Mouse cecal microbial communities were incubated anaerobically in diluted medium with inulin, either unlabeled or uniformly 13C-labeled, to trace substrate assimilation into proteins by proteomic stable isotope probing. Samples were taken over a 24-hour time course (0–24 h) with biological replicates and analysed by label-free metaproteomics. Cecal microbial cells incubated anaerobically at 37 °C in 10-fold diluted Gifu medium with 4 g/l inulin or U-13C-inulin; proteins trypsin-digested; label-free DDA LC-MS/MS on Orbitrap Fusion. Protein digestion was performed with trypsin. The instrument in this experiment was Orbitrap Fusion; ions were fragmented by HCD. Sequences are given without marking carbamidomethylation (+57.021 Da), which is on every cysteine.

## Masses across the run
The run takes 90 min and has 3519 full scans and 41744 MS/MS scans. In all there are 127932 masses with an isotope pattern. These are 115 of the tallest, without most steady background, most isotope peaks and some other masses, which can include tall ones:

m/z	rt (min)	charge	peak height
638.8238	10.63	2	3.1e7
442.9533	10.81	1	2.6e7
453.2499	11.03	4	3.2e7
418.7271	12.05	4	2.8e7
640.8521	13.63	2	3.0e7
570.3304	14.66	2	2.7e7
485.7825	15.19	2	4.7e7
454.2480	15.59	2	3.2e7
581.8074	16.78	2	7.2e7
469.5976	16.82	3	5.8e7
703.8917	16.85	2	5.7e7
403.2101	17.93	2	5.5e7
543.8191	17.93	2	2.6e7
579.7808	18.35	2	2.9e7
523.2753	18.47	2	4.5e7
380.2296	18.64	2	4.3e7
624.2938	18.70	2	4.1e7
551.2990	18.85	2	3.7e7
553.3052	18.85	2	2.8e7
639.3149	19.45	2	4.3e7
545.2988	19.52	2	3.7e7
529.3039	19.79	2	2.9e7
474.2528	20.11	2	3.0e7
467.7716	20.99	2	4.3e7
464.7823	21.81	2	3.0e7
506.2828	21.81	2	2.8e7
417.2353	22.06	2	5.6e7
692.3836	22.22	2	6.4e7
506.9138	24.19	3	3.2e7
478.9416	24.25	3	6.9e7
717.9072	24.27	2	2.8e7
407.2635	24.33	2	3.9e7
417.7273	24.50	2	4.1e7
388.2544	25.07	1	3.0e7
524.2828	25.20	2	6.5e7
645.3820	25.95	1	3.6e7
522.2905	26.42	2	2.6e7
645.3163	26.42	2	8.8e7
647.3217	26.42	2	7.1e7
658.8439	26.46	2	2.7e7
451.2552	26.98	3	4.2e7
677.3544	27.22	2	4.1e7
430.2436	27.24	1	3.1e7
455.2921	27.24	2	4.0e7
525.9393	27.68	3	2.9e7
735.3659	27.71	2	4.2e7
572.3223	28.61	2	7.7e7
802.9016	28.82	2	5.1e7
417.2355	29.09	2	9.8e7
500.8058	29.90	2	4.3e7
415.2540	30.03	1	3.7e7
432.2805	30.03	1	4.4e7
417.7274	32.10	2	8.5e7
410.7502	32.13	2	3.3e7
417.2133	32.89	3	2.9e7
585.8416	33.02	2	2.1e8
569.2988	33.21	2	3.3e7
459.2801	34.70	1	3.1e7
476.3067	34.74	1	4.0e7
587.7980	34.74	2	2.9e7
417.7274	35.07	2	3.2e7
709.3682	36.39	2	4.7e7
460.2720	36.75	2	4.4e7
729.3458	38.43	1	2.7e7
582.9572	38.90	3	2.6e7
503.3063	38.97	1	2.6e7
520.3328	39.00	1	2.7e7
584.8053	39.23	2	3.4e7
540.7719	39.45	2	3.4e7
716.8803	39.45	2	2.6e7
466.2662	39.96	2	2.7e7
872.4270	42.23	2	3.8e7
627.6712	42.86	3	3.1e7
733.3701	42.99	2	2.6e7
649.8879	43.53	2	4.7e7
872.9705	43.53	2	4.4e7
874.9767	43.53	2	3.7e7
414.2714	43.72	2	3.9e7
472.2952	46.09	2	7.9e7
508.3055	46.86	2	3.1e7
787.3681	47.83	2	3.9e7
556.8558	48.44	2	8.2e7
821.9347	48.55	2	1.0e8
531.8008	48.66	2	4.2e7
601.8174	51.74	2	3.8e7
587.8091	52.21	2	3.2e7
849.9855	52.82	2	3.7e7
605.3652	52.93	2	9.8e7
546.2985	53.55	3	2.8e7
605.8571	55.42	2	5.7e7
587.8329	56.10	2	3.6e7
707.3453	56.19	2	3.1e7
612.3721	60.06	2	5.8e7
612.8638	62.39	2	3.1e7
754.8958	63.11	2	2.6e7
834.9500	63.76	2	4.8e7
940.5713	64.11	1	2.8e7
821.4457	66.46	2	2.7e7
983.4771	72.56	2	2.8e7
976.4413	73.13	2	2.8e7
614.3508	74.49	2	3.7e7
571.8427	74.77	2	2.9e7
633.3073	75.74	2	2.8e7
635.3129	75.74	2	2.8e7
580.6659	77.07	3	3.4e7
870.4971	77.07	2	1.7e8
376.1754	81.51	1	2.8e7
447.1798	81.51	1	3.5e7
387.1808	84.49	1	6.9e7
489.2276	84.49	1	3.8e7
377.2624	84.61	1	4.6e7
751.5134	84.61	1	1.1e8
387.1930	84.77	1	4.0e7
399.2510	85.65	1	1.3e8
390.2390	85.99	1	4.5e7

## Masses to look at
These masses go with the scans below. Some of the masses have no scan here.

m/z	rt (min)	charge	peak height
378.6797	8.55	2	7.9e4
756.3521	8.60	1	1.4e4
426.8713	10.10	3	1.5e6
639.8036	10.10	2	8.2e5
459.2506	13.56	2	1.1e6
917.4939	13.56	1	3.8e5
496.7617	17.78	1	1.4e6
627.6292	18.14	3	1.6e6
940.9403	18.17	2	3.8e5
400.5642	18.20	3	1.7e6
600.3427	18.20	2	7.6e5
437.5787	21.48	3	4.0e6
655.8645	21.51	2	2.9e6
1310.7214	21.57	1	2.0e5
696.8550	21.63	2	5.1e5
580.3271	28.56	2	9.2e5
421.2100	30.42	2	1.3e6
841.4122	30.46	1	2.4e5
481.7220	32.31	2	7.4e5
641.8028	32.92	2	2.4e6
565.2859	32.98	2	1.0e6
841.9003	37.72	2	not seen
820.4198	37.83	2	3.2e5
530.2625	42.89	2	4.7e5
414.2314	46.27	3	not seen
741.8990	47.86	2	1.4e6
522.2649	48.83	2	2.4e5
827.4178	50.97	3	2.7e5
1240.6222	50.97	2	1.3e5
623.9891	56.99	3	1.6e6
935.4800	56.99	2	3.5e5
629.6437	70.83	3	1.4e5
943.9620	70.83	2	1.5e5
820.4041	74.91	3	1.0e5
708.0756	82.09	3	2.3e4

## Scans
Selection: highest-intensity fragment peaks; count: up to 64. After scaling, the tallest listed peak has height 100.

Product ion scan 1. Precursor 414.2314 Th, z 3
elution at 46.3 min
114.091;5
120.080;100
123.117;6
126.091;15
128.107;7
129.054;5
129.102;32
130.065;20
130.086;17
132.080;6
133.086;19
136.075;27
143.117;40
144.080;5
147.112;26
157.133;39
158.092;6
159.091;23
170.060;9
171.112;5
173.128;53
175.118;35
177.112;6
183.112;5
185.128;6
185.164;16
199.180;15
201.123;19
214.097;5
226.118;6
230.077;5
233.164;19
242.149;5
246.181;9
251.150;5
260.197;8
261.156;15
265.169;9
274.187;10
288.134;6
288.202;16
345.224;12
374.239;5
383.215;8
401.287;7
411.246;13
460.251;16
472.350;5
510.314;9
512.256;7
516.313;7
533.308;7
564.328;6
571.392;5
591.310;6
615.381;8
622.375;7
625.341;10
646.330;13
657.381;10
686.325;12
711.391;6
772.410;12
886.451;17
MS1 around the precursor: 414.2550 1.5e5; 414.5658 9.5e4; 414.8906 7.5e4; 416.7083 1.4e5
Proposed peptide: AIGINDFVHVR - 0.99
Marked peaks:
imm(F)	120.080
a2	157.133
y1-NH3	158.092
y1	175.118
b2	185.128
b3	242.149
y2	274.187
y3	411.246
y4	510.314
y5	657.381
y6	772.410
y7	886.451

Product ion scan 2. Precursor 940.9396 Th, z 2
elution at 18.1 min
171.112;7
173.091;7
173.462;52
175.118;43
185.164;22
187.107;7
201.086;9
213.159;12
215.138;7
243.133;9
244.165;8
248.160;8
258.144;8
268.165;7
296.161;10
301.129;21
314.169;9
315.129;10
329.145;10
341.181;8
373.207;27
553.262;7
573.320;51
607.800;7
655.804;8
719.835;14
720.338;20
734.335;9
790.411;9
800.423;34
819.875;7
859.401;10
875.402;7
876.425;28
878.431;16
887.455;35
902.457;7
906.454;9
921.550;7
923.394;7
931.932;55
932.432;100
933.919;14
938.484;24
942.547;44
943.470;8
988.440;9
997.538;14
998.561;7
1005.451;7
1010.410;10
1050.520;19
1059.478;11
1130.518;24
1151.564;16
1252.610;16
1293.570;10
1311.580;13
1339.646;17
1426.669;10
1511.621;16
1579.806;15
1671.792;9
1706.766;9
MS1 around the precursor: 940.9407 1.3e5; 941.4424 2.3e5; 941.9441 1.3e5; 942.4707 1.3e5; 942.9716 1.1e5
Proposed peptide: ELAEQYAAETSDQNRR - 0.99
Marked peaks:
internal AE-CO	173.091
y1	175.118
internal AE	201.086
a2	215.138
b2	243.133
b3-H2O	296.161
b3	314.169
internal AEQ	329.145
b5-H2O	553.262
y4	573.320
y11 2+	655.804
y12 2+	719.835
y12 2+ iso1	720.338
b6	734.335
y14 2+	819.875
y7-NH3	859.401
precursor-H2O 2+	931.932
precursor-NH3 2+	932.432
b9	1005.451
y9-NH3	1059.478
y10-NH3	1130.518
y11-NH3	1293.570
b15	1706.766

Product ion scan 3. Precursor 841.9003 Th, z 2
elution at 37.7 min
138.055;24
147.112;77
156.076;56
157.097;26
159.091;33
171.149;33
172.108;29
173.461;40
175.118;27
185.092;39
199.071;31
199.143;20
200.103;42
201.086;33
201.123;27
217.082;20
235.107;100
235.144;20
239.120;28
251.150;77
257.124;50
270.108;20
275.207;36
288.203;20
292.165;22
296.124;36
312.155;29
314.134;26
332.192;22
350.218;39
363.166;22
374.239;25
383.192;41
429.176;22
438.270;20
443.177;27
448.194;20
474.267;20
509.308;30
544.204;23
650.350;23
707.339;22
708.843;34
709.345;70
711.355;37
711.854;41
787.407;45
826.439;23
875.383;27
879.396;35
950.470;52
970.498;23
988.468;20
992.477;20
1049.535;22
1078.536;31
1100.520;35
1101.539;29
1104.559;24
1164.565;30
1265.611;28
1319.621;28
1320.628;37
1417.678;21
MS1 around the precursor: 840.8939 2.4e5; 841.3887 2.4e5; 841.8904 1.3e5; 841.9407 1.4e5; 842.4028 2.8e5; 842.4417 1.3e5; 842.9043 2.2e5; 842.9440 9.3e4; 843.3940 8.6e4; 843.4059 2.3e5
Proposed peptide: QAYTDLINNEADNAK as its M+3 isotope - 0.75
Marked peaks:
y1	147.112
a2	172.108
b2	200.103
y2-NH3	201.123
y3	332.192
b3	363.166
y8	875.383
y9	988.468

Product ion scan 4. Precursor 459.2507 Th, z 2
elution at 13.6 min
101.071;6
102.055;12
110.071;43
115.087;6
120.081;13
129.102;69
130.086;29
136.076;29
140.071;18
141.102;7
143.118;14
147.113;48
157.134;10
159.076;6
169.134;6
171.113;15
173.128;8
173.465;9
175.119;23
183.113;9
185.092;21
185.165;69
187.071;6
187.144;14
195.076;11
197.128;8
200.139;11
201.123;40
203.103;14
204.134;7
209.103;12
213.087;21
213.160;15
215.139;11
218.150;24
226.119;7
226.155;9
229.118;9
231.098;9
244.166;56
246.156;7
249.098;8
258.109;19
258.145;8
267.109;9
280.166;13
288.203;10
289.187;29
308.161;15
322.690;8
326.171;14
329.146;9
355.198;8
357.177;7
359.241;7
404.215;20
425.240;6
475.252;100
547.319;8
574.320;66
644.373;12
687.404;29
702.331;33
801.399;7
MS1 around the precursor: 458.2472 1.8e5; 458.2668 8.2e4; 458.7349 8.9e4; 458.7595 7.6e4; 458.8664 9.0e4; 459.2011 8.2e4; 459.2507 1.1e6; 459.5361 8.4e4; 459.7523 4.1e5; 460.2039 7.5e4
Proposed peptide: ETLVADAAK - 0.99
Marked peaks:
a1	102.055
y1-H2O	129.102
y1-NH3	130.086
y1	147.113
y2-H2O	200.139
y2-NH3	201.123
a2	203.103
b2-H2O	213.087
y2	218.150
b2	231.098
internal ADA	258.109
y3	289.187
b3-H2O	326.171
internal ADAA	329.146
internal VADA	357.177
y4	404.215
b4-H2O	425.240
y5	475.252
y6	574.320
y7	687.404

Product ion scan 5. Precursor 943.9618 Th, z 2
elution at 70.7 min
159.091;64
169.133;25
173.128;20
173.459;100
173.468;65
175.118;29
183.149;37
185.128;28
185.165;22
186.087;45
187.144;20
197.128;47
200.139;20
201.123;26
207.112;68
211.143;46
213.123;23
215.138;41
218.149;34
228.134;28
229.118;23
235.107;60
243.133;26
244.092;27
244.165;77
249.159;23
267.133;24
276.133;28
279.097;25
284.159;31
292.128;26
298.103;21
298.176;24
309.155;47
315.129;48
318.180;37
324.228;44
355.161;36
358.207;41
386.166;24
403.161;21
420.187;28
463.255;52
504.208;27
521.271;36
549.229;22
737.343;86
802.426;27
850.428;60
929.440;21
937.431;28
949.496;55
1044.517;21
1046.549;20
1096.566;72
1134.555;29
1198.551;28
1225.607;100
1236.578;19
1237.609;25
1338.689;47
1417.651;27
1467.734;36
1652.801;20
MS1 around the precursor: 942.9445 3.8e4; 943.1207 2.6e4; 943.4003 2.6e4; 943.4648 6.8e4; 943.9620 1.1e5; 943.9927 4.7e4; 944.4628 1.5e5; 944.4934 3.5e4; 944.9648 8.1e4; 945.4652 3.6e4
Proposed peptide: YAGQEIQ[Deamidated]FVISEYNPK - 0.99
Marked peaks:
a2	207.112
b2	235.107
y2	244.165
b3	292.128
internal GQE	315.129
y3	358.207
internal AGQE	386.166
b4-NH3	403.161
b4	420.187
internal EYNP	504.208
y4	521.271
b5	549.229
y6	737.343
y7	850.428
y8	949.496
y9	1096.566
y10	1225.607
b11	1237.609
y11	1338.689
y12	1467.734
y14	1652.801

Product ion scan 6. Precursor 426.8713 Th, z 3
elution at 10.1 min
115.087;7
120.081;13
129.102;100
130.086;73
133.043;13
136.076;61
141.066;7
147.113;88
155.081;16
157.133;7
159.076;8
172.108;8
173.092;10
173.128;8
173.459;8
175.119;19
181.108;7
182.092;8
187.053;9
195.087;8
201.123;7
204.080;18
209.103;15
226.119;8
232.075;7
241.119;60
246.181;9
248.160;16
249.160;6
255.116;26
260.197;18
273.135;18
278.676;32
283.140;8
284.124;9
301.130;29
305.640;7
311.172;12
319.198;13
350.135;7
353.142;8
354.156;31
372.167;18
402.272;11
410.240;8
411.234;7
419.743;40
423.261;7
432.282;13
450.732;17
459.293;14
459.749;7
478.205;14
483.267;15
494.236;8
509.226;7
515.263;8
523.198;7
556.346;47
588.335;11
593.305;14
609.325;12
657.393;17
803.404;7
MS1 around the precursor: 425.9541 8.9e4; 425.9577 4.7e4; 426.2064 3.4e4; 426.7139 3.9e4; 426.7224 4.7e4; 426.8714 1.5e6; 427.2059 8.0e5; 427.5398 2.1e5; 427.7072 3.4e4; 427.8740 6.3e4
Proposed peptide: CAESDKADAALK - 0.99
Marked peaks:
y1-H2O	129.102
y1-NH3	130.086
a1	133.043
y1	147.113
a2	204.080
b2	232.075
y2	260.197
y4	402.272
y9 2+	459.749
y10-H2O 2+	515.263
y6	588.335

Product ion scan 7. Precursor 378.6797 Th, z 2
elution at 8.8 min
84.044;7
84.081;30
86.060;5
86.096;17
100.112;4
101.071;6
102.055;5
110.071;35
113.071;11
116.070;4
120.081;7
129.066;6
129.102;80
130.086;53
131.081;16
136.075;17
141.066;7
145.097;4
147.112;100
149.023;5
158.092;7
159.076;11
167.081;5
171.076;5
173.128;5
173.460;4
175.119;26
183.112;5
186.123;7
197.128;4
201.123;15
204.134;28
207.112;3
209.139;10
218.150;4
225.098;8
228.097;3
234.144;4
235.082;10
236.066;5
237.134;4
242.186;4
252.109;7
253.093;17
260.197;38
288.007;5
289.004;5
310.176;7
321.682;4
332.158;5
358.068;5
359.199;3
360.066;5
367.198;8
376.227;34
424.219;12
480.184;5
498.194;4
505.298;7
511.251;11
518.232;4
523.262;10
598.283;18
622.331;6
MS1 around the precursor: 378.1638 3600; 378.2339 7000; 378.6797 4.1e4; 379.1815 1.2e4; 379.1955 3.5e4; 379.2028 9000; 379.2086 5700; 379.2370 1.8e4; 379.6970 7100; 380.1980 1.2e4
Proposed peptide: GTSSGYGK - 0.99
Marked peaks:
imm(K-NH3)	84.081
y1-H2O	129.102
y1-NH3	130.086
a2	131.081
imm(Y)	136.075
b2-H2O	141.066
y1	147.112
b2	159.076
y2-H2O	186.123
y2	204.134
b3-H2O	228.097
y3	367.198
y4	424.219
y5	511.251
y6	598.283

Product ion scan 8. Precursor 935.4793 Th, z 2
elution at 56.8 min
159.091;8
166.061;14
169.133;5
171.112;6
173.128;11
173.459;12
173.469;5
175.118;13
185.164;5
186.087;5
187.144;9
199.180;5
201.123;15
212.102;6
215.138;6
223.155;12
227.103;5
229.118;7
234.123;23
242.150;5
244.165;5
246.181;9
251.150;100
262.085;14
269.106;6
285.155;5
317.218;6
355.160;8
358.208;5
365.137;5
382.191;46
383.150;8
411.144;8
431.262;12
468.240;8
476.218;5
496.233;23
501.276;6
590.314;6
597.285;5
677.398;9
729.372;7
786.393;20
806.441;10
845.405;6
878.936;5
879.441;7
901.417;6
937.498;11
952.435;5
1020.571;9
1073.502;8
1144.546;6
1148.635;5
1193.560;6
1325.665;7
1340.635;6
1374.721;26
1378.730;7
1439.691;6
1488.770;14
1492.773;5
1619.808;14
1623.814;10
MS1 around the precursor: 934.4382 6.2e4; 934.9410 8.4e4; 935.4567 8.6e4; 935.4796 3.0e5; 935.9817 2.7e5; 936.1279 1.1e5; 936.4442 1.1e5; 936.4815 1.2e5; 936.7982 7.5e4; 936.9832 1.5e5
Proposed peptide: LHMNPEQTIEFVNAVK - 0.99
Marked peaks:
internal AV	171.112
internal NA	186.087
internal TI-CO	187.144
internal NP	212.102
internal TI	215.138
a2	223.155
internal PE	227.103
y2	246.181
b2	251.150
internal HM	269.106
internal VNA	285.155
y3	317.218
internal PEQ	355.160
b3	382.191
internal HMN	383.150
y4	431.262
a4	468.240
b8 2+	476.218
b4	496.233
b10 2+	597.285
y6	677.398
y7	806.441
y15 2+	878.936
y15 2+ iso1	879.441
y9	1020.571
y10	1148.635
b10	1193.560
b11	1340.635
y12	1374.721
b12	1439.691
y13	1488.770
y14	1619.808

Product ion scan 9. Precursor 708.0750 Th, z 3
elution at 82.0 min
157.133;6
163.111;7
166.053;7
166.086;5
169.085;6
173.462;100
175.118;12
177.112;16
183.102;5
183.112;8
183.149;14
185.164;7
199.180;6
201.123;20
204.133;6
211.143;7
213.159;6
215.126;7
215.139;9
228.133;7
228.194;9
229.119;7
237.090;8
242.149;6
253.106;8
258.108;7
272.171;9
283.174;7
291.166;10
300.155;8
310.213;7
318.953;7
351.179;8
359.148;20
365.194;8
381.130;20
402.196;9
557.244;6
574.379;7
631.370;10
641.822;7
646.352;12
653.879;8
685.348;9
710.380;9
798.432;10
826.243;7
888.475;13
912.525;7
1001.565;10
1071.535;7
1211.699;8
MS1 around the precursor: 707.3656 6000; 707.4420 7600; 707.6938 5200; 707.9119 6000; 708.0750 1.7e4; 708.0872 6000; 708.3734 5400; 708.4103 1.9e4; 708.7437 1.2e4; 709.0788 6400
Proposed peptide: ISNIQEILPLLEQIVQSGK - 0.99
Marked peaks:
b2-H2O	183.112
b2	201.123
y2	204.133
y3	291.166
y4-NH3	402.196
y6	631.370
b6	685.348
b7	798.432
y8	888.475
y9	1001.565
y11	1211.699

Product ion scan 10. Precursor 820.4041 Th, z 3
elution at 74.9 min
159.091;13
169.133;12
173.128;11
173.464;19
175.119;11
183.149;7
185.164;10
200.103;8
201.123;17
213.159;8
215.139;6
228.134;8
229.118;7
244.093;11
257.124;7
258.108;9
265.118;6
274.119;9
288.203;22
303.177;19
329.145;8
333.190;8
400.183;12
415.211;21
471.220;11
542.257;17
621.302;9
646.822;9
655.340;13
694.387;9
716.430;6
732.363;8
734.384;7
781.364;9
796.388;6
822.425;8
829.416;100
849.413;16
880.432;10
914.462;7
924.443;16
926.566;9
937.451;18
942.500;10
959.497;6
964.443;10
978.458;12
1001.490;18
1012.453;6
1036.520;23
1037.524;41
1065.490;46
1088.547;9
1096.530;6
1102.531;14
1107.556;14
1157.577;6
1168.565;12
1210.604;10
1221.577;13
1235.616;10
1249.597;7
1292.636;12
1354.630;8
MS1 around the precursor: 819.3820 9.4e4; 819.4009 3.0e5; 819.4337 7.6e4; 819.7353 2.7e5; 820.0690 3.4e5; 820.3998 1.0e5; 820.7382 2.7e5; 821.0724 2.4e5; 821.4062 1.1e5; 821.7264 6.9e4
Proposed peptide: AADAAAAIGEGLQAFCIPGSVADQR - 0.99
Marked peaks:
y1	175.119
internal GEG	244.093
b3	258.108
y2	303.177
b4	329.145
b5	400.183
y8 2+	415.211
b6	471.220
b7	542.257
b8	655.340
y7	732.363
y8	829.416
y9	942.500
y10	1102.531
b14	1210.604
y11	1249.597

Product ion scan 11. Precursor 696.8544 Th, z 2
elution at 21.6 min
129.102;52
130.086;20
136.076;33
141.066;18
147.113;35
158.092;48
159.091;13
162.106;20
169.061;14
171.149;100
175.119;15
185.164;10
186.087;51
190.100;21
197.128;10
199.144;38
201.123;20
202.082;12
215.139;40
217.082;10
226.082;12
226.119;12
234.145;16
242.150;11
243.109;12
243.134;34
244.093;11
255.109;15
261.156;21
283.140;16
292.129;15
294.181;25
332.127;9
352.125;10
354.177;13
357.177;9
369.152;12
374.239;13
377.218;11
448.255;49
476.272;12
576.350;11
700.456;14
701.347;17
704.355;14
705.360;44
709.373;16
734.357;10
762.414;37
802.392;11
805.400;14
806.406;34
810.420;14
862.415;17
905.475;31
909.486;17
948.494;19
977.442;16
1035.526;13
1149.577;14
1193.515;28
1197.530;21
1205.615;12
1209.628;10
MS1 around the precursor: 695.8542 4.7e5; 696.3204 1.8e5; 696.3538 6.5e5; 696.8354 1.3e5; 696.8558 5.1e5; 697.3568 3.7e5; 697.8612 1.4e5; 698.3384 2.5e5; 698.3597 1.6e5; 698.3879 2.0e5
Proposed peptide: IENSWGEKPGFK as its M+1 isotope - 0.99
Marked peaks:
y1-H2O	129.102
y1-NH3	130.086
y1	147.113
imm(W)	159.091
a2	215.139
b2	243.134
y2	294.181
b3	357.177
y4	448.255
y5	576.350
y7	762.414
y8	948.494
y9	1035.526
y10	1149.577

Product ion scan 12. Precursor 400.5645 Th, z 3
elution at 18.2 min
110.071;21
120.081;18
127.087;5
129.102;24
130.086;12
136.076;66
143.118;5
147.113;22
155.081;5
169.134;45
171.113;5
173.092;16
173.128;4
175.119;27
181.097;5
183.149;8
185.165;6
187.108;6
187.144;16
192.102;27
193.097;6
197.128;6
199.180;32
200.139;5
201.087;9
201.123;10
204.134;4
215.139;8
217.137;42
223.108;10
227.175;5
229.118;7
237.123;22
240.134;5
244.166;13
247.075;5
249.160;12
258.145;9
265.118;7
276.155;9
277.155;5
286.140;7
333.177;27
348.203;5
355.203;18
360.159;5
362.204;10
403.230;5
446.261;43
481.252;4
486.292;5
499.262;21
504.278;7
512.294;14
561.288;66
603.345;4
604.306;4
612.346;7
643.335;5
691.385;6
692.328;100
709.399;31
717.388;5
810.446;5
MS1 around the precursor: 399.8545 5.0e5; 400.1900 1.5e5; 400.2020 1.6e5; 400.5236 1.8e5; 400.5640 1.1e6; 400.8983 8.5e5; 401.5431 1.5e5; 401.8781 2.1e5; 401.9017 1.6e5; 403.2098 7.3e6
Proposed peptide: IIYTPLHGTGK - 0.99
Marked peaks:
imm(H)	110.071
y1-H2O	129.102
y1-NH3	130.086
imm(Y)	136.076
y1	147.113
y4-NH3 2+	173.092
y2-NH3	187.108
a2	199.180
y2	204.134
b2	227.175
internal PLH	348.203
y7 2+	355.203
y4	362.204
y5-H2O	481.252
y5	499.262
y6	612.346
y7-H2O	691.385
y7	709.399
y8	810.446

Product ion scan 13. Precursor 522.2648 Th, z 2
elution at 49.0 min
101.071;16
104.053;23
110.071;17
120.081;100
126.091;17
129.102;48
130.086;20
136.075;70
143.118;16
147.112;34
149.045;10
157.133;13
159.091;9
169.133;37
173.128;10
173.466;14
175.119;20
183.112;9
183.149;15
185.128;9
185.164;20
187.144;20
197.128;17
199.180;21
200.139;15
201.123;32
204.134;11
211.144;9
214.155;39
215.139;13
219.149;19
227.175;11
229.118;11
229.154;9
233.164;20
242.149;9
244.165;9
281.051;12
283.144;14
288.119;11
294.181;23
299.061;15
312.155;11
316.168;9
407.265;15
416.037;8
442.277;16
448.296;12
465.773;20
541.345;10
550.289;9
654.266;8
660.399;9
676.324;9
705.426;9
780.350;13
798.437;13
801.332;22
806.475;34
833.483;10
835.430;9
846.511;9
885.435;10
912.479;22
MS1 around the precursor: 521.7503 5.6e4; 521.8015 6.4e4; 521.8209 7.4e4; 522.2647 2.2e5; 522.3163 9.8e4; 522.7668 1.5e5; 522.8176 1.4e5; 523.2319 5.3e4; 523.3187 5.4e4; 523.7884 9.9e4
Proposed peptide: MNDYILFK - 0.80; or MNDYIIFK - 0.15
Mass alone cannot separate the I and L versions.
Marked peaks, assuming the first:
imm(M)	104.053
imm(F)	120.081
y1-H2O	129.102
y1-NH3	130.086
imm(Y)	136.075
y1	147.112
y2	294.181
y3	407.265
y6	798.437
y7	912.479

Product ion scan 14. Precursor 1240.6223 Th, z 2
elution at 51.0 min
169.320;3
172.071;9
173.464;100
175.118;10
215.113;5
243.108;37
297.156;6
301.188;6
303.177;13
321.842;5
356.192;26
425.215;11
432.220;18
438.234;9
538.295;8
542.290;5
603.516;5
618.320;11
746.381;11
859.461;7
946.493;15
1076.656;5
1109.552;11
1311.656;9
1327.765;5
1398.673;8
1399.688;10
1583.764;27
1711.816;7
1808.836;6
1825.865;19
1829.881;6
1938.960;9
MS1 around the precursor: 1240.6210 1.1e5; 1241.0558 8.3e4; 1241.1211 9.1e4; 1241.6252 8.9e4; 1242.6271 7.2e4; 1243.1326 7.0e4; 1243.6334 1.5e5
Proposed peptide: NGALVSINQGQSTTYSLQSVEQR - 0.99
Marked peaks:
b2	172.071
y1	175.118
a3	215.113
b3	243.108
y2	303.177
b4	356.192
y3	432.220
b5-NH3	438.234
b6	542.290
y5	618.320
y6	746.381
y7	859.461
y8	946.493
y9	1109.552
y11	1311.656
y12	1398.673
y12 iso1	1399.688
y14	1583.764
y15	1711.816
y16-NH3	1808.836
y16	1825.865
y17	1938.960

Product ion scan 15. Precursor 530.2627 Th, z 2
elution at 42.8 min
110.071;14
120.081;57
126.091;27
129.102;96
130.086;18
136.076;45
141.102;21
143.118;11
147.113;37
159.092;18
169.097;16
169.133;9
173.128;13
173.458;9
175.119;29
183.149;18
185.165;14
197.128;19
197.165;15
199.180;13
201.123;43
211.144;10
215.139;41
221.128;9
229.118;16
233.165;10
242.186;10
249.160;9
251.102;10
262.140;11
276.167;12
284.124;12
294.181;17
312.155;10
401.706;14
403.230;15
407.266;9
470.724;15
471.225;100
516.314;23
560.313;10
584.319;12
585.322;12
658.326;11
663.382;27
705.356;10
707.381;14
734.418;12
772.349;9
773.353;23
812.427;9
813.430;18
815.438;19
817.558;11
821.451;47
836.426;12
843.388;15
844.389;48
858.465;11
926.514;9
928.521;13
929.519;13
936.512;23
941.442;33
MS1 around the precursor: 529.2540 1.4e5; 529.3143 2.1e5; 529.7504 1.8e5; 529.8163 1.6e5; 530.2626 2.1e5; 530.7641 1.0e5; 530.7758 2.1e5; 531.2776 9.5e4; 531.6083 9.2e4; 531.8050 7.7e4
Proposed peptide: M[Oxidation]NDYILFK - 0.75; or M[Oxidation]NDYIIFK - 0.15
Mass alone cannot separate the I and L versions.
Marked peaks, assuming the first:
imm(F)	120.081
y1-H2O	129.102
y1-NH3	130.086
imm(Y)	136.076
y1	147.113
y2	294.181
y3	407.266

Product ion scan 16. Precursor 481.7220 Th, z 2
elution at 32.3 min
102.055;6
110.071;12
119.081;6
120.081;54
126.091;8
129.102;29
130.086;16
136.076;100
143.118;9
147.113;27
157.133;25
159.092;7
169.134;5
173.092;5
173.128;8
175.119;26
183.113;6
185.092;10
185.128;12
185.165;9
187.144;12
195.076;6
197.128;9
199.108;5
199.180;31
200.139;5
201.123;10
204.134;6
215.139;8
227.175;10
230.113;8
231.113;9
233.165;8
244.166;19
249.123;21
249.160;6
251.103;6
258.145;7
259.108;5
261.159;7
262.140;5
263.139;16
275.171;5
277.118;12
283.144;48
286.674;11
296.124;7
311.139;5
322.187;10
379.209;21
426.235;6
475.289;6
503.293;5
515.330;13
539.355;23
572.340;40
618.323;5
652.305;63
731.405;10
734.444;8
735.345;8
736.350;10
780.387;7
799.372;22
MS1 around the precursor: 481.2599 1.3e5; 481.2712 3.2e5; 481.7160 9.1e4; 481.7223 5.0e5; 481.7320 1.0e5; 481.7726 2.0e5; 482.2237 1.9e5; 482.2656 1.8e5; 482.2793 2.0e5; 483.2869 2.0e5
Proposed peptide: YFGTDGFR - 0.98
Marked peaks:
imm(F)	120.081
imm(Y)	136.076
y1	175.119
a2	283.144
b2	311.139
y2	322.187
y3	379.209
y6	652.305
y7	799.372

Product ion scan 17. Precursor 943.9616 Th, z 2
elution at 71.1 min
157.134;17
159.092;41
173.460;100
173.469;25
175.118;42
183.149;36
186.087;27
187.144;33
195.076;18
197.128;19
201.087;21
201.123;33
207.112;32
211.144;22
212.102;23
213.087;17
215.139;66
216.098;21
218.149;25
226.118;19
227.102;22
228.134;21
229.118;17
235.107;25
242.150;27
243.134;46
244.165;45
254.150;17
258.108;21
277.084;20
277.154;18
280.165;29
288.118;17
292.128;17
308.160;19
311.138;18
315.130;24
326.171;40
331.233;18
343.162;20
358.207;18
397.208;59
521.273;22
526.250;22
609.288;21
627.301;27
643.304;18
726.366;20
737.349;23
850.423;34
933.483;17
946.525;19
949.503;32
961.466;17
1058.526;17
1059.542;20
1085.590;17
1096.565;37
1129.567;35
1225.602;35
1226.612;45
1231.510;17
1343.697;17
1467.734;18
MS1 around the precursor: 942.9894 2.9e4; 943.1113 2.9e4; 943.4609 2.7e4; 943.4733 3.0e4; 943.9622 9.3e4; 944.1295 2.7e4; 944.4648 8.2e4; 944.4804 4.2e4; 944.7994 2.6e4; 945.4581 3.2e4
The same precursor as scan 5 and at about the same time. The peaks in common include that scan's y3, y4, y6, y7, y8, y9, y10 and y12.
Proposed peptide: YAGQEIQ[Deamidated]FVISEYNPK - 0.90
Marked peaks:
a2	207.112
b2	235.107
y2	244.165
b3	292.128
y3	358.207
y4	521.273
y6	737.349
y7	850.423
y8	949.503
y9	1096.565
y10	1225.602
y10 iso1	1226.612
y12	1467.734

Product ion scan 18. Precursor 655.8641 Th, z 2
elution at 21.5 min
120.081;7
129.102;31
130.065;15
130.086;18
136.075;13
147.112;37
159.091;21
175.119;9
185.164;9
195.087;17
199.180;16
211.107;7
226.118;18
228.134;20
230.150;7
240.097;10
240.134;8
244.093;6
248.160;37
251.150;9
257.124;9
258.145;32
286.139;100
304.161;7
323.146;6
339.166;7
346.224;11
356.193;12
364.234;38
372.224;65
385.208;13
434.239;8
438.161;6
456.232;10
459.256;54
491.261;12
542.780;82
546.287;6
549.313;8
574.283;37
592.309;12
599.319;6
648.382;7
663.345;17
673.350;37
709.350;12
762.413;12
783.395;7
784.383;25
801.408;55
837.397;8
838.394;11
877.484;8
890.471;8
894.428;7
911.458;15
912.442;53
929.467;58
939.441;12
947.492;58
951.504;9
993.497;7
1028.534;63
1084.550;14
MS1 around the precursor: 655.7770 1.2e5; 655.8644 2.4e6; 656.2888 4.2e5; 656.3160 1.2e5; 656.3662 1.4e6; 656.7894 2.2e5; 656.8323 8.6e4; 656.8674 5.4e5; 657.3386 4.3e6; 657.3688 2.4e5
Proposed peptide: LLHGQVATGWTK - 0.99
Marked peaks:
y1-H2O	129.102
y1-NH3	130.086
y1	147.112
imm(W)	159.091
a2	199.180
y2-H2O	230.150
y2	248.160
internal HGQ	323.146
b3-H2O	346.224
internal GQVA	356.193
b3	364.234
y3	434.239
y4	491.261
y10 2+	542.780
b5	549.313
y5	592.309
y11 2+	599.319
b6	648.382
y6	663.345
y7	762.413
b9	877.484
y8	890.471
y9	947.492
y10	1084.550

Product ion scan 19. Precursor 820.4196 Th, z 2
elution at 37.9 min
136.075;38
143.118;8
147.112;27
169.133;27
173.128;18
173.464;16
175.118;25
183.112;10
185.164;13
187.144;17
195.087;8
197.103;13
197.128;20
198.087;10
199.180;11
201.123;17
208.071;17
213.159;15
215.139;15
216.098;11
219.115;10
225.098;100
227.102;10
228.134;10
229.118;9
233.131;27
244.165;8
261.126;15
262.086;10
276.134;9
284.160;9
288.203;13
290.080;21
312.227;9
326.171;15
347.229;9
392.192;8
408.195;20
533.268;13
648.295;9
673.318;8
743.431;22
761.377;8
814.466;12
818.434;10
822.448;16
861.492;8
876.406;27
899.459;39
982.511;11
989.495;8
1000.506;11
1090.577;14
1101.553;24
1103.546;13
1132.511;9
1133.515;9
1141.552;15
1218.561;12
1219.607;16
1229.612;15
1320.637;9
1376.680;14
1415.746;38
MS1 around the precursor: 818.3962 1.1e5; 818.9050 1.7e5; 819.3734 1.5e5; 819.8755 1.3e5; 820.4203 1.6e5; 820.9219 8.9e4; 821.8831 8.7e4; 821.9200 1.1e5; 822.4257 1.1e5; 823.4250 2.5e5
Proposed peptide: SHPVEFEAPEGITVK - 0.99
Marked peaks:
y1	147.112
a2	197.103
b2	225.098
internal PVE	326.171
y3	347.229
internal PVEFEA	673.318
y7	743.431
y8	814.466
y10	1090.577
y11	1219.607
y13	1415.746

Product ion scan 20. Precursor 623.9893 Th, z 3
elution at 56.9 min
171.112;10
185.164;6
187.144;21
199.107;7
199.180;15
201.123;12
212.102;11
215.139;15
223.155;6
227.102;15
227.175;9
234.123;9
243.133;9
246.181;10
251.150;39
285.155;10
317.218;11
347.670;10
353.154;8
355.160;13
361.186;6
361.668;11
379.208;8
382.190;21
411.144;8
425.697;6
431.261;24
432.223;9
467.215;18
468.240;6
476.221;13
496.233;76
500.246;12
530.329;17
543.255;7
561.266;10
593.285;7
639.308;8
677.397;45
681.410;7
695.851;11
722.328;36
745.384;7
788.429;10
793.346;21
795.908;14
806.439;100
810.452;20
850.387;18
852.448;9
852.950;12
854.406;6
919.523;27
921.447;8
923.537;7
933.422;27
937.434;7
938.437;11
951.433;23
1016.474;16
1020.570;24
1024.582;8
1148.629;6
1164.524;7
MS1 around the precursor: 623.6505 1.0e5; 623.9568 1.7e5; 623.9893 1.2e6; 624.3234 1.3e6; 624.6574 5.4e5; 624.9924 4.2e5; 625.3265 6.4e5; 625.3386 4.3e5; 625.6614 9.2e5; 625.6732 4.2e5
Same neutral mass as scan 8, at another charge and at about the same time. Shared peaks include scan 8's b8 2+, y2, y3, y4, y6, y7, y9 and y10.
Proposed peptide: LHMNPEQTIEFVNAVK - 0.99
Marked peaks:
internal AV	171.112
internal TI-CO	187.144
internal PE-CO	199.107
internal NP	212.102
internal TI	215.139
a2	223.155
internal PE	227.102
internal IE	243.133
y2	246.181
b2	251.150
internal VNA	285.155
y3	317.218
b6-NH3 2+	353.154
internal PEQ	355.160
internal FVN	361.186
b6 2+	361.668
b3	382.190
b7 2+	425.697
y4	431.261
internal FVNA	432.223
b8-H2O 2+	467.215
a4	468.240
b8 2+	476.221
b4	496.233
y5	530.329
b5	593.285
y6	677.397
b6	722.328
y7-H2O	788.429
y7	806.439
b7	850.387
y8	919.523
b8-H2O	933.422
b8	951.433
y9	1020.570
y10	1148.629

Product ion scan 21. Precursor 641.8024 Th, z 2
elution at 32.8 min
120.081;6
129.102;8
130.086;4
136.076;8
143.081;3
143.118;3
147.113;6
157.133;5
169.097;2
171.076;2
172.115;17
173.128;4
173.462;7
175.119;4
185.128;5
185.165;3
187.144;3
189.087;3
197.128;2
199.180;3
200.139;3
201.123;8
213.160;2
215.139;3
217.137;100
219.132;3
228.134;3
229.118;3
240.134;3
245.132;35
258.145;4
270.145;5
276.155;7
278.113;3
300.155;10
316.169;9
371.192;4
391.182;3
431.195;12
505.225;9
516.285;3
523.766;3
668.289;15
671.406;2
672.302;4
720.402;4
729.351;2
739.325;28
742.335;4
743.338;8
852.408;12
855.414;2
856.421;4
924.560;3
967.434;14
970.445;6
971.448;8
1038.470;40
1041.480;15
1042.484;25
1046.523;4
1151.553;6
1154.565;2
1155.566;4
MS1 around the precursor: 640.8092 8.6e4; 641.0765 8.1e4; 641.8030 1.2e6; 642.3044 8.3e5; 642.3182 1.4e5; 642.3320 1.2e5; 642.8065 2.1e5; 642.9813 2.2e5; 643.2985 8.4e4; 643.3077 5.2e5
Proposed peptide: MLADIAYNDEK - 0.99
Marked peaks:
y1-H2O	129.102
y1-NH3	130.086
imm(Y)	136.076
y1	147.113
internal LA-CO	157.133
internal LA	185.128
internal DI-CO	201.123
a2	217.137
internal DI	229.118
b2	245.132
y2-H2O	258.145
y2	276.155
internal YN	278.113
internal LAD	300.155
b3	316.169
internal ADIA	371.192
y3	391.182
b4	431.195
y4	505.225
y5	668.289
y6	739.325
y7	852.408
y8	967.434
y9	1038.470
y10	1151.553

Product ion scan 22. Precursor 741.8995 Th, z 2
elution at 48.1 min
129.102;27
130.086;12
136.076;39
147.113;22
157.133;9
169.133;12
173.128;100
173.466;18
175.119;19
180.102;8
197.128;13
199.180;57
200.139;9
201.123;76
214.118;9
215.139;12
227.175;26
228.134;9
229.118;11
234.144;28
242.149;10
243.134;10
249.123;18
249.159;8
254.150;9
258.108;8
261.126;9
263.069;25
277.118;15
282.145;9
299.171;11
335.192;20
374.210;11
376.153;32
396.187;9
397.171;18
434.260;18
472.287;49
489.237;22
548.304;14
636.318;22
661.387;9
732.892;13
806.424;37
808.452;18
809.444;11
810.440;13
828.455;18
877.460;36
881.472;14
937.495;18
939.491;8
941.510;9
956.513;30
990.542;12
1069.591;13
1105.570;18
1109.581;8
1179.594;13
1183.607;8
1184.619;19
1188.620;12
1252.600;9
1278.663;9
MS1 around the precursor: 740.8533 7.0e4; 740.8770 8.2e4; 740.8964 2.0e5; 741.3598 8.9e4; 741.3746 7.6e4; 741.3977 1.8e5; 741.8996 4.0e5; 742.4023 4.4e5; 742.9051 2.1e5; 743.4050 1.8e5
Proposed peptide: QGIDIQENIPLSR - 0.99
Marked peaks:
y1	175.119
b3-NH3	282.145
b3	299.171
b4-H2O	396.187
b4-NH3	397.171
y4	472.287
precursor-H2O 2+	732.892
y7-H2O	810.440
y7	828.455
y8-NH3	939.491
y8	956.513
y9	1069.591
y10	1184.619

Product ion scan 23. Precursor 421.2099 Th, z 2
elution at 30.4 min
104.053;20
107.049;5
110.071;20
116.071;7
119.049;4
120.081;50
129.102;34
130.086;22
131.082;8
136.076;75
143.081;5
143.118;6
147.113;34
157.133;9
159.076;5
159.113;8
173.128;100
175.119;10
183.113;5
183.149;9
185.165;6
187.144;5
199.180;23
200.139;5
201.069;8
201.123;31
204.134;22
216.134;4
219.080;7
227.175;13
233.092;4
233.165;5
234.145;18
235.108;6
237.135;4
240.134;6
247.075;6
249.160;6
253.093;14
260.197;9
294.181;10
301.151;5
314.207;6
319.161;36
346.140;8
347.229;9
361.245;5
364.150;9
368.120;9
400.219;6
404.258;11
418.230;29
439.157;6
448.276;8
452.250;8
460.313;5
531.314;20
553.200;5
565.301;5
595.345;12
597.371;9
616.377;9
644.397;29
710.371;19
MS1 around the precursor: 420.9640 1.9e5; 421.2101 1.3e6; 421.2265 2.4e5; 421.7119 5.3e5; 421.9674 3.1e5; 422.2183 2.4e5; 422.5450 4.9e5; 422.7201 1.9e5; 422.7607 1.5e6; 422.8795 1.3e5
Proposed peptide: MDFTLSK - 0.95
Marked peaks:
imm(M)	104.053
imm(F)	120.081
y1-H2O	129.102
y1-NH3	130.086
y1	147.113
y2-H2O	216.134
a2	219.080
y2	234.145
b2	247.075
internal DFT-H2O	346.140
y3	347.229
internal DFT	364.150
y4	448.276
y5	595.345
y6	710.371

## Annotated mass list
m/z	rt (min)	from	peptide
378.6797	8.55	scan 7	GTSSGYGK
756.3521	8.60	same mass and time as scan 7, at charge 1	GTSSGYGK
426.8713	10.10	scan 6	CAESDKADAALK
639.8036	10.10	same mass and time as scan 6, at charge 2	CAESDKADAALK
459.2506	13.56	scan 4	ETLVADAAK
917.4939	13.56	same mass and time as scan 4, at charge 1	ETLVADAAK
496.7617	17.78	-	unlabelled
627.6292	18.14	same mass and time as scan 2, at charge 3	ELAEQYAAETSDQNRR
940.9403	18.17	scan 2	ELAEQYAAETSDQNRR
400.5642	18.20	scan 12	IIYTPLHGTGK
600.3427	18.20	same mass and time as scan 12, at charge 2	IIYTPLHGTGK
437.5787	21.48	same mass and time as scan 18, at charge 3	LLHGQVATGWTK
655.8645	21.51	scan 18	LLHGQVATGWTK
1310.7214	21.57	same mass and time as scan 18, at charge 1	LLHGQVATGWTK
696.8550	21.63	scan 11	IENSWGEKPGFK as its M+1 isotope
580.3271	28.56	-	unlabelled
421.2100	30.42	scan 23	MDFTLSK
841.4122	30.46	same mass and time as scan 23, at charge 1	MDFTLSK
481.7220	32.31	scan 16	YFGTDGFR
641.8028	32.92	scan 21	MLADIAYNDEK
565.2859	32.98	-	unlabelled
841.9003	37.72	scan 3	QAYTDLINNEADNAK as its M+3 isotope (uncertain)
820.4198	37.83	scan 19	SHPVEFEAPEGITVK
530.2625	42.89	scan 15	M[Oxidation]NDYILFK (I or L uncertain)
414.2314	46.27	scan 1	AIGINDFVHVR
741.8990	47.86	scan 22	QGIDIQENIPLSR
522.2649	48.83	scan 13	MNDYILFK (I or L uncertain)
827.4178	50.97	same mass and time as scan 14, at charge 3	NGALVSINQGQSTTYSLQSVEQR
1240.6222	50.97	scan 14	NGALVSINQGQSTTYSLQSVEQR
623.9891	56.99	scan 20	LHMNPEQTIEFVNAVK
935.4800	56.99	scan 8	LHMNPEQTIEFVNAVK
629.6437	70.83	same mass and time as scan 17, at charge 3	YAGQEIQ[Deamidated]FVISEYNPK
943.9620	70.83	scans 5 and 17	YAGQEIQ[Deamidated]FVISEYNPK
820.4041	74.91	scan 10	AADAAAAIGEGLQAFCIPGSVADQR
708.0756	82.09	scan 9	ISNIQEILPLLEQIVQSGK